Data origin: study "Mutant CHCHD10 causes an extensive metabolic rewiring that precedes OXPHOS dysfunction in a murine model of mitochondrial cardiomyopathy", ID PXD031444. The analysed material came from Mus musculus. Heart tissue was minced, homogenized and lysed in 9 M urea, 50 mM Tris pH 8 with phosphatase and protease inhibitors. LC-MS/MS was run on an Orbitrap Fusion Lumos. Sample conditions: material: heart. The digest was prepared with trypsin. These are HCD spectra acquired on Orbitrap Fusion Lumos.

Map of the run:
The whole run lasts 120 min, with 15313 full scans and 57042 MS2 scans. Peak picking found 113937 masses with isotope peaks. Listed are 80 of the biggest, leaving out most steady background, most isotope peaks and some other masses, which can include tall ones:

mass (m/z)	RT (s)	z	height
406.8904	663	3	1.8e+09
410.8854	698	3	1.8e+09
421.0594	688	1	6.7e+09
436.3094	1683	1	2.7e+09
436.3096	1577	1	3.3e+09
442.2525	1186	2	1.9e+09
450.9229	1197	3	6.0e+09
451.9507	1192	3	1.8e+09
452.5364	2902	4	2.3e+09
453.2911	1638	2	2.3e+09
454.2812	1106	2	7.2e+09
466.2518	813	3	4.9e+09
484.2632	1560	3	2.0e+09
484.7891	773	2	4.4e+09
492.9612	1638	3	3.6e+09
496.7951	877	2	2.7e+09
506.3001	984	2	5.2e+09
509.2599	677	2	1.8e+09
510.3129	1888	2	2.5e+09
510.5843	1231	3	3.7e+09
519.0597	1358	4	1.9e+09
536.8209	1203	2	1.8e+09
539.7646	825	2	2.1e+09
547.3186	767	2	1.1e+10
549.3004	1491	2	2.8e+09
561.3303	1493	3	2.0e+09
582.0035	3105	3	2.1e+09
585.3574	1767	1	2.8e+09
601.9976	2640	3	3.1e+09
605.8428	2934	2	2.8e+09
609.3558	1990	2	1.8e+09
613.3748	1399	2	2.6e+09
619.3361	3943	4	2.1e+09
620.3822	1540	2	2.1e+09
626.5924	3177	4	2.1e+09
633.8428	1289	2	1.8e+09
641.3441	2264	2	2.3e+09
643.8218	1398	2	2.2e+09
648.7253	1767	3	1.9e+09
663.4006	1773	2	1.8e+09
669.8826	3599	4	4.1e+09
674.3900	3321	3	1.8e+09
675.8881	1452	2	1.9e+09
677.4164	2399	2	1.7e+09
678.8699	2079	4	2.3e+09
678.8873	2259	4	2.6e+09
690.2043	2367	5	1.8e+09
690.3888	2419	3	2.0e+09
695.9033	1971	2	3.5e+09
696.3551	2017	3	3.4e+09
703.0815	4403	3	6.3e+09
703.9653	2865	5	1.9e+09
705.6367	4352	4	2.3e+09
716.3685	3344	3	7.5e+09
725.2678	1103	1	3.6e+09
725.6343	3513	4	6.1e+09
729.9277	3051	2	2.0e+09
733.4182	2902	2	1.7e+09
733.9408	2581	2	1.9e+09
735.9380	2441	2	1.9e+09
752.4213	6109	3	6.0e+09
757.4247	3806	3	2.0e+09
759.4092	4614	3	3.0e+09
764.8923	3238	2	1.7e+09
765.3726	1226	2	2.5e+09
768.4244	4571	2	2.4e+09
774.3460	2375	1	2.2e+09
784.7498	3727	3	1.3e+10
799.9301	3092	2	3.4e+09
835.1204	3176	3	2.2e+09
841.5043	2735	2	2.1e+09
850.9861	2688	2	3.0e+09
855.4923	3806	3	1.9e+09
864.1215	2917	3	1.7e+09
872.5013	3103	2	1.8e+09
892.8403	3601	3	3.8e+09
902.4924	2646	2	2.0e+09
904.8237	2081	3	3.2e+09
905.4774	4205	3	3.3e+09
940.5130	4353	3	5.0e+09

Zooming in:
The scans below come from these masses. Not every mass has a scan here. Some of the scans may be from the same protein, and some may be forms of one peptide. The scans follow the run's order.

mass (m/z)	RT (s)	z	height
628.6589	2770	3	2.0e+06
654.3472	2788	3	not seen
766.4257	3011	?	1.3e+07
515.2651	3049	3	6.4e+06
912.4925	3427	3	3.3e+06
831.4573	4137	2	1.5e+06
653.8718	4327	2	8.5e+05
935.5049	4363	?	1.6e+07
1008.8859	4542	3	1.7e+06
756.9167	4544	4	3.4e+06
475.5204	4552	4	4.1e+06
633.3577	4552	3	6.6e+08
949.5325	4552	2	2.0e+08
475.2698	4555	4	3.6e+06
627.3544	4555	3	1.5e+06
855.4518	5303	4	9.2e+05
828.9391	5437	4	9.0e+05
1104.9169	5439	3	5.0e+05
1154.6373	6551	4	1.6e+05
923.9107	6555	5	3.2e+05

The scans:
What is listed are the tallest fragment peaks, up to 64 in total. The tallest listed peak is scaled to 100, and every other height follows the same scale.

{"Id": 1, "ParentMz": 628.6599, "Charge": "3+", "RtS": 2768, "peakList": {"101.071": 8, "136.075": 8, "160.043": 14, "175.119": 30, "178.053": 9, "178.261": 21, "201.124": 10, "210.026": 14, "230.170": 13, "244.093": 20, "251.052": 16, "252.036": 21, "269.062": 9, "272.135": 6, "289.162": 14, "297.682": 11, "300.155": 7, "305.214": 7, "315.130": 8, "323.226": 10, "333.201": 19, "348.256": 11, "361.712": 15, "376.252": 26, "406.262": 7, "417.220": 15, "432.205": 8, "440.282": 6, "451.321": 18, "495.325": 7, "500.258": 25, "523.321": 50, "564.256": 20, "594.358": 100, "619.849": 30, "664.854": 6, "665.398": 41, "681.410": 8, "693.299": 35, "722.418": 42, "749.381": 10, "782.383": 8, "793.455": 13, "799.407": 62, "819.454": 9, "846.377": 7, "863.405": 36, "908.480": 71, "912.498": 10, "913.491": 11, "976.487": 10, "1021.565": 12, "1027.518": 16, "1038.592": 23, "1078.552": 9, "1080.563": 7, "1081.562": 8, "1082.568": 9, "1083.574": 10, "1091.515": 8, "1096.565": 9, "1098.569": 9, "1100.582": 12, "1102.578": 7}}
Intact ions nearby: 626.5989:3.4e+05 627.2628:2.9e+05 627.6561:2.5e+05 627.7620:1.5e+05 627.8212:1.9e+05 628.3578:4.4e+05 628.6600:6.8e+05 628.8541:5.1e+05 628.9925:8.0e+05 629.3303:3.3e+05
Sequences that fit:
1. (tmtpro)-AFAAGADIK(ac)EM(ox)QNR, 90%
Explained peaks: Imm-Q = 101.07, y1+ = 175.12, int GAD = 244.09, y2-NH3+ = 272.14, y2+ = 289.16, int K(ac)E = 300.16, intact tag = 305.21, int AGAD = 315.13, a1+ = 348.26, b1+ = 376.25, y3+ = 417.22, y6++ = 432.21, a2+ = 495.33, y4-CH4SO+ = 500.26, b2+ = 523.32, y4+ = 564.26, b3+ = 594.36, b4+ = 665.40, y5+ = 693.30, b5+ = 722.42, b6+ = 793.46, y6-CH4SO+ = 799.41, y6-NH3+ = 846.38, y6+ = 863.41, b7+ = 908.48, y7+ = 976.49, b8+ = 1021.57, y8-CH4SO+ = 1027.52, y8+ = 1091.52

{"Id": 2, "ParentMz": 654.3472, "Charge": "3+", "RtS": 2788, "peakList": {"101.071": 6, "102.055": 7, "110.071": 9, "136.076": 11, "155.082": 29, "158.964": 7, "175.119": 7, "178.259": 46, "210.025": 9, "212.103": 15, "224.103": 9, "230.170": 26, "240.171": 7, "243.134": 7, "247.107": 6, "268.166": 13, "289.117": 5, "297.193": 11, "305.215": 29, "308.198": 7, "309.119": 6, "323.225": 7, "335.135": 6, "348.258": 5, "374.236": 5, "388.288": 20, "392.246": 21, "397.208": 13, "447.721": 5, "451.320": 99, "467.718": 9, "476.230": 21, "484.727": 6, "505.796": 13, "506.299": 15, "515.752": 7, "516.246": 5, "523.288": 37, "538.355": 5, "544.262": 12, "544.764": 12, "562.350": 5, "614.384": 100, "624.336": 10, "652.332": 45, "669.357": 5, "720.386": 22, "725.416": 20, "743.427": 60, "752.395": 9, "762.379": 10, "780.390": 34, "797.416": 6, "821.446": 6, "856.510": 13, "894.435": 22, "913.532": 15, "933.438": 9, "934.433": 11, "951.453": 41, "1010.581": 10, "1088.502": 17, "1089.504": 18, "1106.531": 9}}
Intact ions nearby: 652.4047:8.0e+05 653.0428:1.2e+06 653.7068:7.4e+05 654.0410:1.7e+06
Sequences that fit:
1. (tmtpro)-SMEQNGPGLEYK(tmtpro), 99%
Explained peaks: Imm-Q = 101.07, Imm-E = 102.06, Imm-Y = 136.08, int GP = 155.08, int GPG = 212.10, int LE = 243.13, int PGL = 268.17, intact tag = 305.22, b1+ = 392.25, int PGLE = 397.21, y1+ = 451.32, y6++ = 505.80, y6++ isotope = 506.30, b2+ = 523.29, y2+ = 614.38, a3+ = 624.34, b3+ = 652.33, y3-H2O+ = 725.42, y3+ = 743.43, a4+ = 752.40, b4-H2O+ = 762.38, b4+ = 780.39, y4+ = 856.51, b5+ = 894.44, y5+ = 913.53, b6-H2O+ = 933.44, b6-NH3+ = 934.43, b6+ = 951.45, y6+ = 1010.58, b8-NH3+ = 1088.50, b8-NH3+ isotope = 1089.50

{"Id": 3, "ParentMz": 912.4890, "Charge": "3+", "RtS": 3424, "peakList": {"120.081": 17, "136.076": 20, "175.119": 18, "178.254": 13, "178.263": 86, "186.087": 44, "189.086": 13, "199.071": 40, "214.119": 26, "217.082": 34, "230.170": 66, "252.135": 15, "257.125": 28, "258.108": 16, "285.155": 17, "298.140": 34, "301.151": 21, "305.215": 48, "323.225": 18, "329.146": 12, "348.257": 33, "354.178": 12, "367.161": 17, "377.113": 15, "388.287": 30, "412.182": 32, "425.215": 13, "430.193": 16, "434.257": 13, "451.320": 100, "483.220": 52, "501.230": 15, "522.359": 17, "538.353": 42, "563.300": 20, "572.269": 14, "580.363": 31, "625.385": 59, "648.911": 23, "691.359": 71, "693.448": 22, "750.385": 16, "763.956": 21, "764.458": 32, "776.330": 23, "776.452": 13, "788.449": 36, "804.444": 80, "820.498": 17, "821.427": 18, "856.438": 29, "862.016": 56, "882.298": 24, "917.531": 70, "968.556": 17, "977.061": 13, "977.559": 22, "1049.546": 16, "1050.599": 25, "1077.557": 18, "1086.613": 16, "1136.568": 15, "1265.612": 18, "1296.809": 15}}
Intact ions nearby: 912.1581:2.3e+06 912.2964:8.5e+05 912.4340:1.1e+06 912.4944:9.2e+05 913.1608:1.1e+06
Sequences that fit:
1. ESVNAAFEM(ox)TLTEGNK(tmtpro)LEK(tmtpro), 99%
Explained peaks: Imm-F = 120.08, a2+ = 189.09, b2-H2O+ = 199.07, b2+ = 217.08, int NAA = 257.13, int VNA = 285.16, b3-H2O+ = 298.14, int SVN = 301.15, intact tag = 305.22, b4-H2O+ = 412.18, b4+ = 430.19, y1+ = 451.32, b5-H2O+ = 483.22, b5+ = 501.23, b6+ = 572.27, y2+ = 580.36, y6++ = 648.91, y3+ = 693.45, y8++ = 763.96, y8++ isotope = 764.46, y9++ = 820.50, y10-H2O++ = 862.02, y6+ = 1296.81

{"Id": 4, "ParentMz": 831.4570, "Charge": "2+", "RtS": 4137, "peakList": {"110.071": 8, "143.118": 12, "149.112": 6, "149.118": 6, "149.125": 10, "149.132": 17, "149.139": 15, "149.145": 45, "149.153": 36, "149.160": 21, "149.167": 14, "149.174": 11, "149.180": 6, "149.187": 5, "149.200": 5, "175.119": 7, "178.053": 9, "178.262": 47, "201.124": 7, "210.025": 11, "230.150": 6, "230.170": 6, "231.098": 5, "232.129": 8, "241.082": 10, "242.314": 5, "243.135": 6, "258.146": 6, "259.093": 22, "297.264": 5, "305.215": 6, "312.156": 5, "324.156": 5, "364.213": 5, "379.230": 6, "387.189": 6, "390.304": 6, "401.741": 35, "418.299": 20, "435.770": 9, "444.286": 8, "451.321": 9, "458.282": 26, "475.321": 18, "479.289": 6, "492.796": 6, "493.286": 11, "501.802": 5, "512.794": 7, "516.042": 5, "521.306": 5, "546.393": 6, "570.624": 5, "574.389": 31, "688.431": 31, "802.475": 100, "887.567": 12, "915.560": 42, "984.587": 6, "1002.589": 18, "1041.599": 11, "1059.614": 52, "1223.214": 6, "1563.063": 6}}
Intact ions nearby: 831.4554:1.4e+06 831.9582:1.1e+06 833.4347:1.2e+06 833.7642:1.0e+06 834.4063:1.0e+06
Sequences that fit:
1. (tmtpro)-LGVNNISGIEEVN, 99%
Explained peaks: y2+ = 232.13, int ISG = 258.15, intact tag = 305.22, int SGIE = 387.19, a1+ = 390.30, b1+ = 418.30, b2+ = 475.32, a3+ = 546.39, b3+ = 574.39, b4+ = 688.43, b5+ = 802.48, a6+ = 887.57, b6+ = 915.56, b7-H2O+ = 984.59, b7+ = 1002.59, b8-H2O+ = 1041.60, b8+ = 1059.61

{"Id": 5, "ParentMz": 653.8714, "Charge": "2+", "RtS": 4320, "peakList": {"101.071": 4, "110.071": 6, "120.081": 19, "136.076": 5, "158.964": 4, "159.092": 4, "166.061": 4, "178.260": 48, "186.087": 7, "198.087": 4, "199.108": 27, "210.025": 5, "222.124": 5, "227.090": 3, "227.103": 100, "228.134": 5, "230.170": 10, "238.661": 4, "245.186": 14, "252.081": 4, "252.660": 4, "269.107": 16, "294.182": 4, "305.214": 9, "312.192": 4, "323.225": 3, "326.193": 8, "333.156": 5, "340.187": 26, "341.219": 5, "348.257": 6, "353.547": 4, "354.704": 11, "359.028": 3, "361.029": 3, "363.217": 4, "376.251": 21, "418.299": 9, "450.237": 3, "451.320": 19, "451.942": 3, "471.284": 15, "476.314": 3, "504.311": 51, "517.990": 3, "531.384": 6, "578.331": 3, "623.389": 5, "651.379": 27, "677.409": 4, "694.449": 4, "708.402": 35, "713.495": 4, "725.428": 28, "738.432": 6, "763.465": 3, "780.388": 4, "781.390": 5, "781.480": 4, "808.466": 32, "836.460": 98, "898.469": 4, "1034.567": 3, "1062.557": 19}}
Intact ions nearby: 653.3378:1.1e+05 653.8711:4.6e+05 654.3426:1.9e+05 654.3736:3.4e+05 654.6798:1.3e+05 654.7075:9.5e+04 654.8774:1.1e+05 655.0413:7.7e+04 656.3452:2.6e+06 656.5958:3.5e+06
Sequences that fit:
1. (tmtpro)-AQFGQPEIL, 98%
Explained peaks: Imm-Q = 101.07, Imm-F = 120.08, y2+ = 245.19, intact tag = 305.21, int QFG = 333.16, int PEI = 340.19, a1+ = 348.26, b1+ = 376.25, y4+ = 471.28, a2+ = 476.31, b2+ = 504.31, a3+ = 623.39, b3+ = 651.38, b4+ = 708.40, a5+ = 808.47, b5+ = 836.46, a7+ = 1034.57, b7+ = 1062.56

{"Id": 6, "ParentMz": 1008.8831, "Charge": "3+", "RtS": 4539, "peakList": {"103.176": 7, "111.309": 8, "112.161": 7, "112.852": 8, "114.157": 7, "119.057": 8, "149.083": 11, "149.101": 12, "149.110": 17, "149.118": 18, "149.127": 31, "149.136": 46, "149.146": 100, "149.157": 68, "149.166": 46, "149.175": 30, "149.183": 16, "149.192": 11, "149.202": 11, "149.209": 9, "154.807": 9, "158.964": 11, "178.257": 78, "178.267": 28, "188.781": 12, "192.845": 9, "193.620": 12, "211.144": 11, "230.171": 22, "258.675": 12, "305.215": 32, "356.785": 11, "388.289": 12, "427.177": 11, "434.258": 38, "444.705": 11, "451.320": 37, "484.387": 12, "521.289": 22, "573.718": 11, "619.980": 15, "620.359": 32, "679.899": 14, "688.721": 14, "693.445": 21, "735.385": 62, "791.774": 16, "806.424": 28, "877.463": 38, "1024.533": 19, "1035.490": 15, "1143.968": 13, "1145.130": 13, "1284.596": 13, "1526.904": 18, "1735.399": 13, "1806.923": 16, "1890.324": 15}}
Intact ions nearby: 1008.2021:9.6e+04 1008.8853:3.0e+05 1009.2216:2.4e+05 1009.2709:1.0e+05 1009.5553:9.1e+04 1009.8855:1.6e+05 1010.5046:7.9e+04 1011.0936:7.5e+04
Sequences that fit:
1. (tmtpro)-ESVN(deam)AAFEMTLTEGNK(tmtpro)LEK(tmtpro), 99%
Explained peaks: intact tag = 305.22, b1+ = 434.26, y1+ = 451.32, b2+ = 521.29, b3+ = 620.36, y3+ = 693.45, b4+ = 735.39, b5+ = 806.42, b6+ = 877.46, b7+ = 1024.53, y8+ = 1526.90

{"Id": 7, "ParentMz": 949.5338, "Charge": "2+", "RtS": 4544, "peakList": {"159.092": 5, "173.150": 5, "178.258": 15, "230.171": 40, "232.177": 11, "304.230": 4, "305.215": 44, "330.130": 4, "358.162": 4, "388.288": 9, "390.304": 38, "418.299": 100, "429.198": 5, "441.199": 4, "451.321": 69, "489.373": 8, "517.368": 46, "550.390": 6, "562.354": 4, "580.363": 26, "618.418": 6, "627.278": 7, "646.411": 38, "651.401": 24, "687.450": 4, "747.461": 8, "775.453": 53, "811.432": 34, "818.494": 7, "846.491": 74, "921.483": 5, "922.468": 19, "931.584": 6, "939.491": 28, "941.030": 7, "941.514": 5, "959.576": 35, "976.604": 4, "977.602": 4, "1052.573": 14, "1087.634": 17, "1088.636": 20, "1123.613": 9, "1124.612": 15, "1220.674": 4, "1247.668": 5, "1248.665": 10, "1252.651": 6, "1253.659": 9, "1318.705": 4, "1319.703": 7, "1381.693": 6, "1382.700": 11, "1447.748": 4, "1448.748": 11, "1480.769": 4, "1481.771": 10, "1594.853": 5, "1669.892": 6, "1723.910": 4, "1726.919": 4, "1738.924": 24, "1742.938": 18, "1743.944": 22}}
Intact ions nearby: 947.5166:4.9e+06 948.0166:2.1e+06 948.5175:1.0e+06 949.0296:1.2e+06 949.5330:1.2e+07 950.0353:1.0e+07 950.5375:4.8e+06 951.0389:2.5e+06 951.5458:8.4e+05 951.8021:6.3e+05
Sequences that fit:
1. (tmtpro)-LVEEAIQC(cam)AEK(tmtpro), 99%
Explained peaks: intact tag = 305.22, int EEA = 330.13, int VEE = 358.16, a1+ = 390.30, b1+ = 418.30, int VEEA = 429.20, y1+ = 451.32, a2+ = 489.37, b2+ = 517.37, y2-H2O+ = 562.35, y2+ = 580.36, a3+ = 618.42, b3+ = 646.41, y3+ = 651.40, a4+ = 747.46, b4+ = 775.45, y4+ = 811.43, a5+ = 818.49, b5+ = 846.49, y5-H2O+ = 921.48, y5-NH3+ = 922.47, a6+ = 931.58, y5+ = 939.49, b6+ = 959.58, y6+ = 1052.57, b7+ = 1087.63, b7+ isotope = 1088.64, y7+ = 1123.61, b8+ = 1247.67, y8+ = 1252.65, b9+ = 1318.71, b9+ isotope = 1319.70, y9+ = 1381.69, b10+ = 1447.75, y10+ = 1480.77

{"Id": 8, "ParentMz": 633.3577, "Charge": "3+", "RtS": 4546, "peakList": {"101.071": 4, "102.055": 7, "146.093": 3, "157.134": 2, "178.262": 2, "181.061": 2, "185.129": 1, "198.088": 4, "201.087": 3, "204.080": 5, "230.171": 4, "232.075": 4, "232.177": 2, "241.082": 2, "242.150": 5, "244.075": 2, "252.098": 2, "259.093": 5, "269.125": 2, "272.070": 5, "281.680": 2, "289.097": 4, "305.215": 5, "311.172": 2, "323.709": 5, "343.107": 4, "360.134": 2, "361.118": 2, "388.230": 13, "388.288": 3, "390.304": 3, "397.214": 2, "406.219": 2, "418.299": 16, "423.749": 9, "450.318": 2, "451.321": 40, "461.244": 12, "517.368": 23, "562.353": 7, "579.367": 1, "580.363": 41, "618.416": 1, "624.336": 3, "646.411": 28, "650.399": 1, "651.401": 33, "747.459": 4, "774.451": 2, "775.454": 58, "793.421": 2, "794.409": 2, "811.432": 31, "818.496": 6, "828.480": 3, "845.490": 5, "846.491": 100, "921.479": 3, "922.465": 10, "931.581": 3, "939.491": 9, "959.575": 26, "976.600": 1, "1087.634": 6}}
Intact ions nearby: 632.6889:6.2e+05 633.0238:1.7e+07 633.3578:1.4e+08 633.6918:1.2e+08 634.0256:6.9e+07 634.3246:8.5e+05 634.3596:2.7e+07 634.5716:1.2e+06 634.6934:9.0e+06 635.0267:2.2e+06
The same neutral mass as scan 7, at another charge and at about the same time. The peaks in common include that scan's b5+, b6+, b7+, y1+, y2+, y3+, y4+ and y5+.
Sequences that fit:
1. (tmtpro)-LVEEAIQC(cam)AEK(tmtpro), 99%
Explained peaks: Imm-Q = 101.07, Imm-E = 102.06, int AI-CO = 157.13, int AI = 185.13, int EA = 201.09, int C(cam)A-CO = 204.08, int C(cam)A = 232.08, int EE-H2O = 241.08, int IQ = 242.15, int EE = 259.09, y2-H2O++ = 281.68, int QC(cam) = 289.10, intact tag = 305.22, int C(cam)AE-H2O = 343.11, int QC(cam)A = 360.13, int C(cam)AE = 361.12, a1+ = 390.30, y4-H2O++ = 397.21, y4++ = 406.22, b1+ = 418.30, y1+ = 451.32, y5-H2O++ = 461.24, b2+ = 517.37, y2-H2O+ = 562.35, y2+ = 580.36, a3+ = 618.42, b3+ = 646.41, y3+ = 651.40, a4+ = 747.46, b4+ = 775.45, y4-H2O+ = 793.42, y4-NH3+ = 794.41, y4+ = 811.43, a5+ = 818.50, b5-H2O+ = 828.48, b5+ = 846.49, y5-H2O+ = 921.48, y5-NH3+ = 922.47, a6+ = 931.58, y5+ = 939.49, b6+ = 959.58, b7+ = 1087.63

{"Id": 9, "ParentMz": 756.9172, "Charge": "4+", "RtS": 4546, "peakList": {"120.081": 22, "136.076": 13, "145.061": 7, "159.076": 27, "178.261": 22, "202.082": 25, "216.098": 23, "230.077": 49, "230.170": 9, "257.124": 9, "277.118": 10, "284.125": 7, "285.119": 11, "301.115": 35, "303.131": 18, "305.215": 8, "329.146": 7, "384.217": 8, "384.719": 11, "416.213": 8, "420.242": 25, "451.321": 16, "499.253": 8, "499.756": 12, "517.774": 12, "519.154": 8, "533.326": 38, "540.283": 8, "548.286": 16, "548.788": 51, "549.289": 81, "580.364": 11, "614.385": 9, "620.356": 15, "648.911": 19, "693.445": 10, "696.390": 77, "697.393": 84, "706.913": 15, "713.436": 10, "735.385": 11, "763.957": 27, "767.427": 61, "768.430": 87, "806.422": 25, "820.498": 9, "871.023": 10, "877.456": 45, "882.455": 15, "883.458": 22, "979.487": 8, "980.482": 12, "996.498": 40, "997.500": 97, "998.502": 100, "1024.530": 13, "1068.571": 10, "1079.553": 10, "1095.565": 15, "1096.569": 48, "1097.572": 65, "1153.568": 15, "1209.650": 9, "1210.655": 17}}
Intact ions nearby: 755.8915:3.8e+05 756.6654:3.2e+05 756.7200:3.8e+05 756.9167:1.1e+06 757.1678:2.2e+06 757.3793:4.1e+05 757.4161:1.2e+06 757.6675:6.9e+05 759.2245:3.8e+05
Same neutral mass as scan 6, at another charge and at about the same time. Recurring here: scan 6's b3+, b4+, b5+, b6+, b7+, y1+ and y3+.
Sequences that fit:
1. (tmtpro)-ESVN(deam)AAFEMTLTEGNK(tmtpro)LEK(tmtpro), 98%
Explained peaks: Imm-F = 120.08, intact tag = 305.22, y1+ = 451.32, y2+ = 580.36, b3+ = 620.36, y6++ = 648.91, y3+ = 693.45, y7++ = 713.44, b4+ = 735.39, y8++ = 763.96, b5+ = 806.42, y9++ = 820.50, y10++ = 871.02, b6+ = 877.46, b7+ = 1024.53, b8+ = 1153.57

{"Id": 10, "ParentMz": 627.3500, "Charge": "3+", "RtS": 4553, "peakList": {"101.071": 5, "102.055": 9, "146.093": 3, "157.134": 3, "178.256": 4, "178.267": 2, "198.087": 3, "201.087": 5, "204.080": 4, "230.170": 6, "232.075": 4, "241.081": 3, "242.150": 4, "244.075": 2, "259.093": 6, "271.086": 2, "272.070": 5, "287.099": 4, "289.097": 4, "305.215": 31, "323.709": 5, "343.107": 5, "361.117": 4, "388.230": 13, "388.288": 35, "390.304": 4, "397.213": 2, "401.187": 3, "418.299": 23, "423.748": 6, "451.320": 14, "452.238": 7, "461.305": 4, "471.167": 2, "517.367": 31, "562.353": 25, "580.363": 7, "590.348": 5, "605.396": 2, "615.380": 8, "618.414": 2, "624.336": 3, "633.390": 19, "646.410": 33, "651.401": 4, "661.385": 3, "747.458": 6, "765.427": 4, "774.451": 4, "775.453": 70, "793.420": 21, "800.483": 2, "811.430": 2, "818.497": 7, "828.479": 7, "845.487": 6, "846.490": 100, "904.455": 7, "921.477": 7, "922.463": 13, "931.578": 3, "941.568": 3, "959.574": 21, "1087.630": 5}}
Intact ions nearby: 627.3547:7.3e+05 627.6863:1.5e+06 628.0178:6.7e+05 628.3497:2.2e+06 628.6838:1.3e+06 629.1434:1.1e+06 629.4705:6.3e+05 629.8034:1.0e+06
Sequences that fit: no confident match

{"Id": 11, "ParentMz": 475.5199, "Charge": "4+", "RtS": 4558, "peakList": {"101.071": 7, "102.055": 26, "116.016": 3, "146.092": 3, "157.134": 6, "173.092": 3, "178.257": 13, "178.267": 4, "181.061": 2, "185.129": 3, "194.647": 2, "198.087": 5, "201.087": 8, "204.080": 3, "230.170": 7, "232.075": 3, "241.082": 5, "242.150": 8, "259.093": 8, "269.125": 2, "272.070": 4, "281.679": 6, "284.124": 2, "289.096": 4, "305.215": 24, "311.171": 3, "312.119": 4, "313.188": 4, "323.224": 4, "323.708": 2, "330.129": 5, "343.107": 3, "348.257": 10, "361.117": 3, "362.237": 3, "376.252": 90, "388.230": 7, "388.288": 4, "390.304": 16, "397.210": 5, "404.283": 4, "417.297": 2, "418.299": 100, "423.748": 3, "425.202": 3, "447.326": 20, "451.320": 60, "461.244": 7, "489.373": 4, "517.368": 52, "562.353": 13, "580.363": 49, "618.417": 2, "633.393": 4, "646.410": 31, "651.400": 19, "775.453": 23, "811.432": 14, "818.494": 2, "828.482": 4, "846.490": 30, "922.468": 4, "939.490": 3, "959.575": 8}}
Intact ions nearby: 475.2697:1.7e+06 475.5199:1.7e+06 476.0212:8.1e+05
Sequences that fit:
1. (tmtpro)-LVEEAIQC(cam)AEK(tmtpro) with an M+1 precursor, 99%
Explained peaks: Imm-Q = 101.07, Imm-E = 102.06, int AI-CO = 157.13, int EA-CO = 173.09, int AI = 185.13, int EA = 201.09, int C(cam)A-CO = 204.08, int C(cam)A = 232.08, int EE-H2O = 241.08, int IQ = 242.15, int EE = 259.09, y2-H2O++ = 281.68, int QC(cam) = 289.10, intact tag = 305.22, int EEA-H2O = 312.12, int AIQ = 313.19, int EEA = 330.13, int C(cam)AE-H2O = 343.11, int C(cam)AE = 361.12, a1+ = 390.30, y4-H2O++ = 397.21, b1+ = 418.30, y1+ = 451.32, y5-H2O++ = 461.24, a2+ = 489.37, b2+ = 517.37, y2-H2O+ = 562.35, y2+ = 580.36, a3+ = 618.42, y3-H2O+ = 633.39, b3+ = 646.41, y3+ = 651.40, b4+ = 775.45, y4+ = 811.43, a5+ = 818.49, b5-H2O+ = 828.48, b5+ = 846.49, y5-NH3+ = 922.47, y5+ = 939.49, b6+ = 959.58

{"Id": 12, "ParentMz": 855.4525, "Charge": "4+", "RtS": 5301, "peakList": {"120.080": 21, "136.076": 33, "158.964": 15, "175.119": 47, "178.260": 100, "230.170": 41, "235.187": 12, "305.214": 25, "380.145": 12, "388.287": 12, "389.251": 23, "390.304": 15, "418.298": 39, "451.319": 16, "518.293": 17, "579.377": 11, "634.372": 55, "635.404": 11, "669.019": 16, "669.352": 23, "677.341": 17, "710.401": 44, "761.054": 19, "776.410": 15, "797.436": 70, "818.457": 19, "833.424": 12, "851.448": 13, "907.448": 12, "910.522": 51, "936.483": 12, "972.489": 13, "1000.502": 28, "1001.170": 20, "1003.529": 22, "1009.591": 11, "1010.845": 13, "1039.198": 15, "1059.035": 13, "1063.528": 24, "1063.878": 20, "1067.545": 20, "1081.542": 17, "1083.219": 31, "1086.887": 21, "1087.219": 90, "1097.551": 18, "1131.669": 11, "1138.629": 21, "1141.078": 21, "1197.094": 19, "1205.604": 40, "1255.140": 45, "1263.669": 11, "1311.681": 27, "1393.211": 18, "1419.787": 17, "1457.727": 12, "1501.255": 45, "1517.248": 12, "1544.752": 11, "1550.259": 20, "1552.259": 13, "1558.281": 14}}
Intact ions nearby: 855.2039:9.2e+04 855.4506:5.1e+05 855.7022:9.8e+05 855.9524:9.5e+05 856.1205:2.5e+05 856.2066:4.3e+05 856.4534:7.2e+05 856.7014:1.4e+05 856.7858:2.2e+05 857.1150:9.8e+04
Sequences that fit:
1. (tmtpro)-ISEYIVEFEGNREEPGK(tmtpro)WEELTR, 99%
Explained peaks: Imm-F = 120.08, Imm-Y = 136.08, y1+ = 175.12, intact tag = 305.21, int SEY = 380.15, y3+ = 389.25, a1+ = 390.30, b1+ = 418.30, y4+ = 518.29, b3+ = 634.37, y14+++ = 669.02, y14+++ isotope = 669.35, y9++ = 710.40, y16+++ = 761.05, b4+ = 797.44, y6+ = 833.42, b5+ = 910.52, b14++ = 1000.50, y22+++ = 1001.17, b6+ = 1009.59, b20+++ = 1010.85, y15-NH3++ = 1059.04, y15++ = 1067.55, b7+ = 1138.63, y16++ = 1141.08, y17-NH3++ = 1197.09, y17++ = 1205.60, y18++ = 1255.14, y19++ = 1311.68, y20++ = 1393.21, y9+ = 1419.79, y21++ = 1457.73, y22++ = 1501.26

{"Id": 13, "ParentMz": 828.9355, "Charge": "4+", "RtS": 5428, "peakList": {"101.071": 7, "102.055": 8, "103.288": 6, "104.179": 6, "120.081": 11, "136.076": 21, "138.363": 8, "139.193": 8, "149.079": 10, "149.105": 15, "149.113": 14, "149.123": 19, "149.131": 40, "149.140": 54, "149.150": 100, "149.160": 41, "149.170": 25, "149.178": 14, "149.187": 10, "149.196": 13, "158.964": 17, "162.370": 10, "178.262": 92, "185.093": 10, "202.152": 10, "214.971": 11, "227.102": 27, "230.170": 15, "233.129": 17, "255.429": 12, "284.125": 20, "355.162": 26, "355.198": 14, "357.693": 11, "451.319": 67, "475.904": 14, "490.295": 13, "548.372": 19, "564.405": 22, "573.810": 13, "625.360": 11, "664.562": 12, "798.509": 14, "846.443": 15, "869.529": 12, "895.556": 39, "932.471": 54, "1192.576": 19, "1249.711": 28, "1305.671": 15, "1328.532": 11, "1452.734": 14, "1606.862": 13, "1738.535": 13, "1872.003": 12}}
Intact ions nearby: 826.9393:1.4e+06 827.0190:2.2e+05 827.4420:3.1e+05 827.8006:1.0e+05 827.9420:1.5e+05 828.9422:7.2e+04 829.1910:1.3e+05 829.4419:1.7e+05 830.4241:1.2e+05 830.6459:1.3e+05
Sequences that fit:
1. (tmtpro)-GAGPESEPYIFQTPEGVPEQPSFLK(tmtpro), 90%
Explained peaks: Imm-Q = 101.07, Imm-E = 102.06, Imm-F = 120.08, Imm-Y = 136.08, int GPE = 284.13, int PEQ = 355.16, y1+ = 451.32, b3+ = 490.30, y2+ = 564.41, y8++ = 625.36, y4+ = 798.51, y5+ = 895.56, b7+ = 932.47, b9+ = 1192.58, y8+ = 1249.71, b10+ = 1305.67, b11+ = 1452.73

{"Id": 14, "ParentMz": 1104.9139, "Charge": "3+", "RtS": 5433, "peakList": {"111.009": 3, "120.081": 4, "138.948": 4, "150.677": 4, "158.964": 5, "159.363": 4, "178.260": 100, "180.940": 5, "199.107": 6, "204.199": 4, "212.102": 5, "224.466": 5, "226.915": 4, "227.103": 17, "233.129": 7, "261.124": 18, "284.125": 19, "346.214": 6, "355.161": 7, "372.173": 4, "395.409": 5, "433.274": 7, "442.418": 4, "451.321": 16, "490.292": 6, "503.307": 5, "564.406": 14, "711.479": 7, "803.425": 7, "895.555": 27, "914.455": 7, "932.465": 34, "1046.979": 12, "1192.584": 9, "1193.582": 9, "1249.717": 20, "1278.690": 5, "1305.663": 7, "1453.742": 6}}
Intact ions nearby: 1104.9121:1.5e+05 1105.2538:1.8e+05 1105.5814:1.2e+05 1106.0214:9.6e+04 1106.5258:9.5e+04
The same neutral mass as scan 13, in a different charge state and at about the same time. Recurring here: scan 13's b3+, b7+, b9+, b10+, y1+, y2+, y5+ and y8+.
Sequences that fit:
1. (tmtpro)-GAGPESEPYIFQTPEGVPEQPSFLK(tmtpro), 90%
Explained peaks: Imm-F = 120.08, int GPE = 284.13, int PEQ = 355.16, b2+ = 433.27, y1+ = 451.32, b3+ = 490.29, y6-H2O++ = 503.31, y2+ = 564.41, y3+ = 711.48, b6+ = 803.43, y5+ = 895.56, b7-H2O+ = 914.46, b7+ = 932.47, b9+ = 1192.58, b9+ isotope = 1193.58, y8+ = 1249.72, b10+ = 1305.66

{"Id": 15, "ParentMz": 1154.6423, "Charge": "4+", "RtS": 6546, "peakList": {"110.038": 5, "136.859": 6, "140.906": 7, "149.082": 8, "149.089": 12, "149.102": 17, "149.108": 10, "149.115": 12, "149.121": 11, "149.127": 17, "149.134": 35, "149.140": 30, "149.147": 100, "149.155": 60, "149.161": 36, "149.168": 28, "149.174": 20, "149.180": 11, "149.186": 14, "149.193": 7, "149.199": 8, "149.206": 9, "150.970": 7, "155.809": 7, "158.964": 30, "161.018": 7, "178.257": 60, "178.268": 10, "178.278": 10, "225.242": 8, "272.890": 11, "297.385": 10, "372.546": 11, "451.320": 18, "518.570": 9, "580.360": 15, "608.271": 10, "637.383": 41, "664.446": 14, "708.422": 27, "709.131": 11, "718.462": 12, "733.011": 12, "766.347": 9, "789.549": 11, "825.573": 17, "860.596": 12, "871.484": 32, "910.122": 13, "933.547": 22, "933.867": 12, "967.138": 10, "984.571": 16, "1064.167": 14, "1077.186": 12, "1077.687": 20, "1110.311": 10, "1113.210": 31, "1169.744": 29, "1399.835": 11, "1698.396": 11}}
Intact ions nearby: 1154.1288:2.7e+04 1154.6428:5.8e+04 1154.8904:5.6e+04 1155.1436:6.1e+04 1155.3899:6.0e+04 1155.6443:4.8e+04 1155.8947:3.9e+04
Sequences that fit:
1. (tmtpro)-VK(tmtpro)K(tmtpro)PVIAAVNGYALGGGC(cam)ELAMMC(cam)DIIYAGEK(tmtpro), 90%
Explained peaks: y1+ = 451.32, y2+ = 580.36, y3+ = 637.38, y4+ = 708.42, b12+++ = 718.46, b5++ = 733.01, b6++ = 789.55, b8++ = 860.60, y5+ = 871.48, b9++ = 910.12, b10++ = 967.14, y6+ = 984.57, b12++ = 1077.19, b12++ isotope = 1077.69

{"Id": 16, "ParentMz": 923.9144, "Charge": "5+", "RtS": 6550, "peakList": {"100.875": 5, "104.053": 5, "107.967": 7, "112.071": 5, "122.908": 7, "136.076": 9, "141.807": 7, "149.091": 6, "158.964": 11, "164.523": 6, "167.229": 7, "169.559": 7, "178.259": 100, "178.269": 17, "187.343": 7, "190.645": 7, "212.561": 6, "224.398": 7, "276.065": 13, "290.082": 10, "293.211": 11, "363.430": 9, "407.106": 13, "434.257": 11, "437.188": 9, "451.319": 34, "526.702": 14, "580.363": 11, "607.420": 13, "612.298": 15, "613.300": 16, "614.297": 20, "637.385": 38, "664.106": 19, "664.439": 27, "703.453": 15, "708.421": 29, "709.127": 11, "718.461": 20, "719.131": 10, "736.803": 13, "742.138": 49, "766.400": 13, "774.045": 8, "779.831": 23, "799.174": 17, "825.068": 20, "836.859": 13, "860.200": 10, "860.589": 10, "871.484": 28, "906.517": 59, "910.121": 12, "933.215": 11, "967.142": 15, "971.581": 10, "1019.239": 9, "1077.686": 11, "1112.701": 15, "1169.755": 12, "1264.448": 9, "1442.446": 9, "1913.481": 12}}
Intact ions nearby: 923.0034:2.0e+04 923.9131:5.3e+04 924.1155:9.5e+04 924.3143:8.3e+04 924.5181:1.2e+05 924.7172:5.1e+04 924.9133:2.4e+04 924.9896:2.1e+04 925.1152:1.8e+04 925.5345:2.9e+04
The same neutral mass as scan 15, at another charge and at about the same time. Recurring here: scan 15's b9++, b10++, b12+++, y1+, y2+, y3+, y4+ and y5+.
Sequences that fit:
1. (tmtpro)-VK(tmtpro)K(tmtpro)PVIAAVNGYALGGGC(cam)ELAMMC(cam)DIIYAGEK(tmtpro), 99%
Explained peaks: Imm-M = 104.05, Imm-Y = 136.08, int MC(cam)D = 407.11, y1+ = 451.32, b6+++ = 526.70, y2+ = 580.36, y3+ = 637.39, b11+++ = 664.11, b11+++ isotope = 664.44, y4+ = 708.42, b12+++ = 718.46, b13+++ = 742.14, b14+++ = 779.83, b7++ = 825.07, b17+++ = 836.86, b8++ = 860.59, y5+ = 871.48, b9++ = 910.12, b19+++ = 933.22, b10++ = 967.14, b13++ = 1112.70

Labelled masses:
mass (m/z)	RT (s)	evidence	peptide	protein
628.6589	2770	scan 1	(tmtpro)-AFAAGADIK(ac)EM(ox)QNR	Echs1
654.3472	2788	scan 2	(tmtpro)-SMEQNGPGLEYK(tmtpro)	Chl1
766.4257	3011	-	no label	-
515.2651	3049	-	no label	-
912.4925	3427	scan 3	ESVNAAFEM(ox)TLTEGNK(tmtpro)LEK(tmtpro)	Echs1
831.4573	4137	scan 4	(tmtpro)-LGVNNISGIEEVN	Btf3
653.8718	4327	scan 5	(tmtpro)-AQFGQPEIL	Echs1
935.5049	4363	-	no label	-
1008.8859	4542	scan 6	(tmtpro)-ESVN(deam)AAFEMTLTEGNK(tmtpro)LEK(tmtpro)	Echs1
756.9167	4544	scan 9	(tmtpro)-ESVN(deam)AAFEMTLTEGNK(tmtpro)LEK(tmtpro)	Echs1
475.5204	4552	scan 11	(tmtpro)-LVEEAIQC(cam)AEK(tmtpro) with an M+1 precursor	Echs1
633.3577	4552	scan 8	(tmtpro)-LVEEAIQC(cam)AEK(tmtpro)	Echs1
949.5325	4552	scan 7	(tmtpro)-LVEEAIQC(cam)AEK(tmtpro)	Echs1
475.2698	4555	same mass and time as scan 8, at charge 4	(tmtpro)-LVEEAIQC(cam)AEK(tmtpro)	Echs1
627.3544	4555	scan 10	no label	-
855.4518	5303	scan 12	(tmtpro)-ISEYIVEFEGNREEPGK(tmtpro)WEELTR	Chl1
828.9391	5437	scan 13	(tmtpro)-GAGPESEPYIFQTPEGVPEQPSFLK(tmtpro)	Chl1
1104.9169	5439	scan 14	(tmtpro)-GAGPESEPYIFQTPEGVPEQPSFLK(tmtpro)	Chl1
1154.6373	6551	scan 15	(tmtpro)-VK(tmtpro)K(tmtpro)PVIAAVNGYALGGGC(cam)ELAMMC(cam)DIIYAGEK(tmtpro)	Echs1
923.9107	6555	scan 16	(tmtpro)-VK(tmtpro)K(tmtpro)PVIAAVNGYALGGGC(cam)ELAMMC(cam)DIIYAGEK(tmtpro)	Echs1

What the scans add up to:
- Scans 1, 3, 5, 6, 7, 8, 9, 11, 15 and 16: 5 peptides of Enoyl-CoA hydratase, mitochondrial (Echs1, Q8BH95). These scans cover residues 93-106, 126-166, 218-228 and 242-260 of its 290 residues.
- Scans 2, 12, 13 and 14: 3 peptides of Neural cell adhesion molecule L1-like protein (Chl1, P70232). These scans cover residues 642-664, 737-748 and 899-923 of its 1209 residues.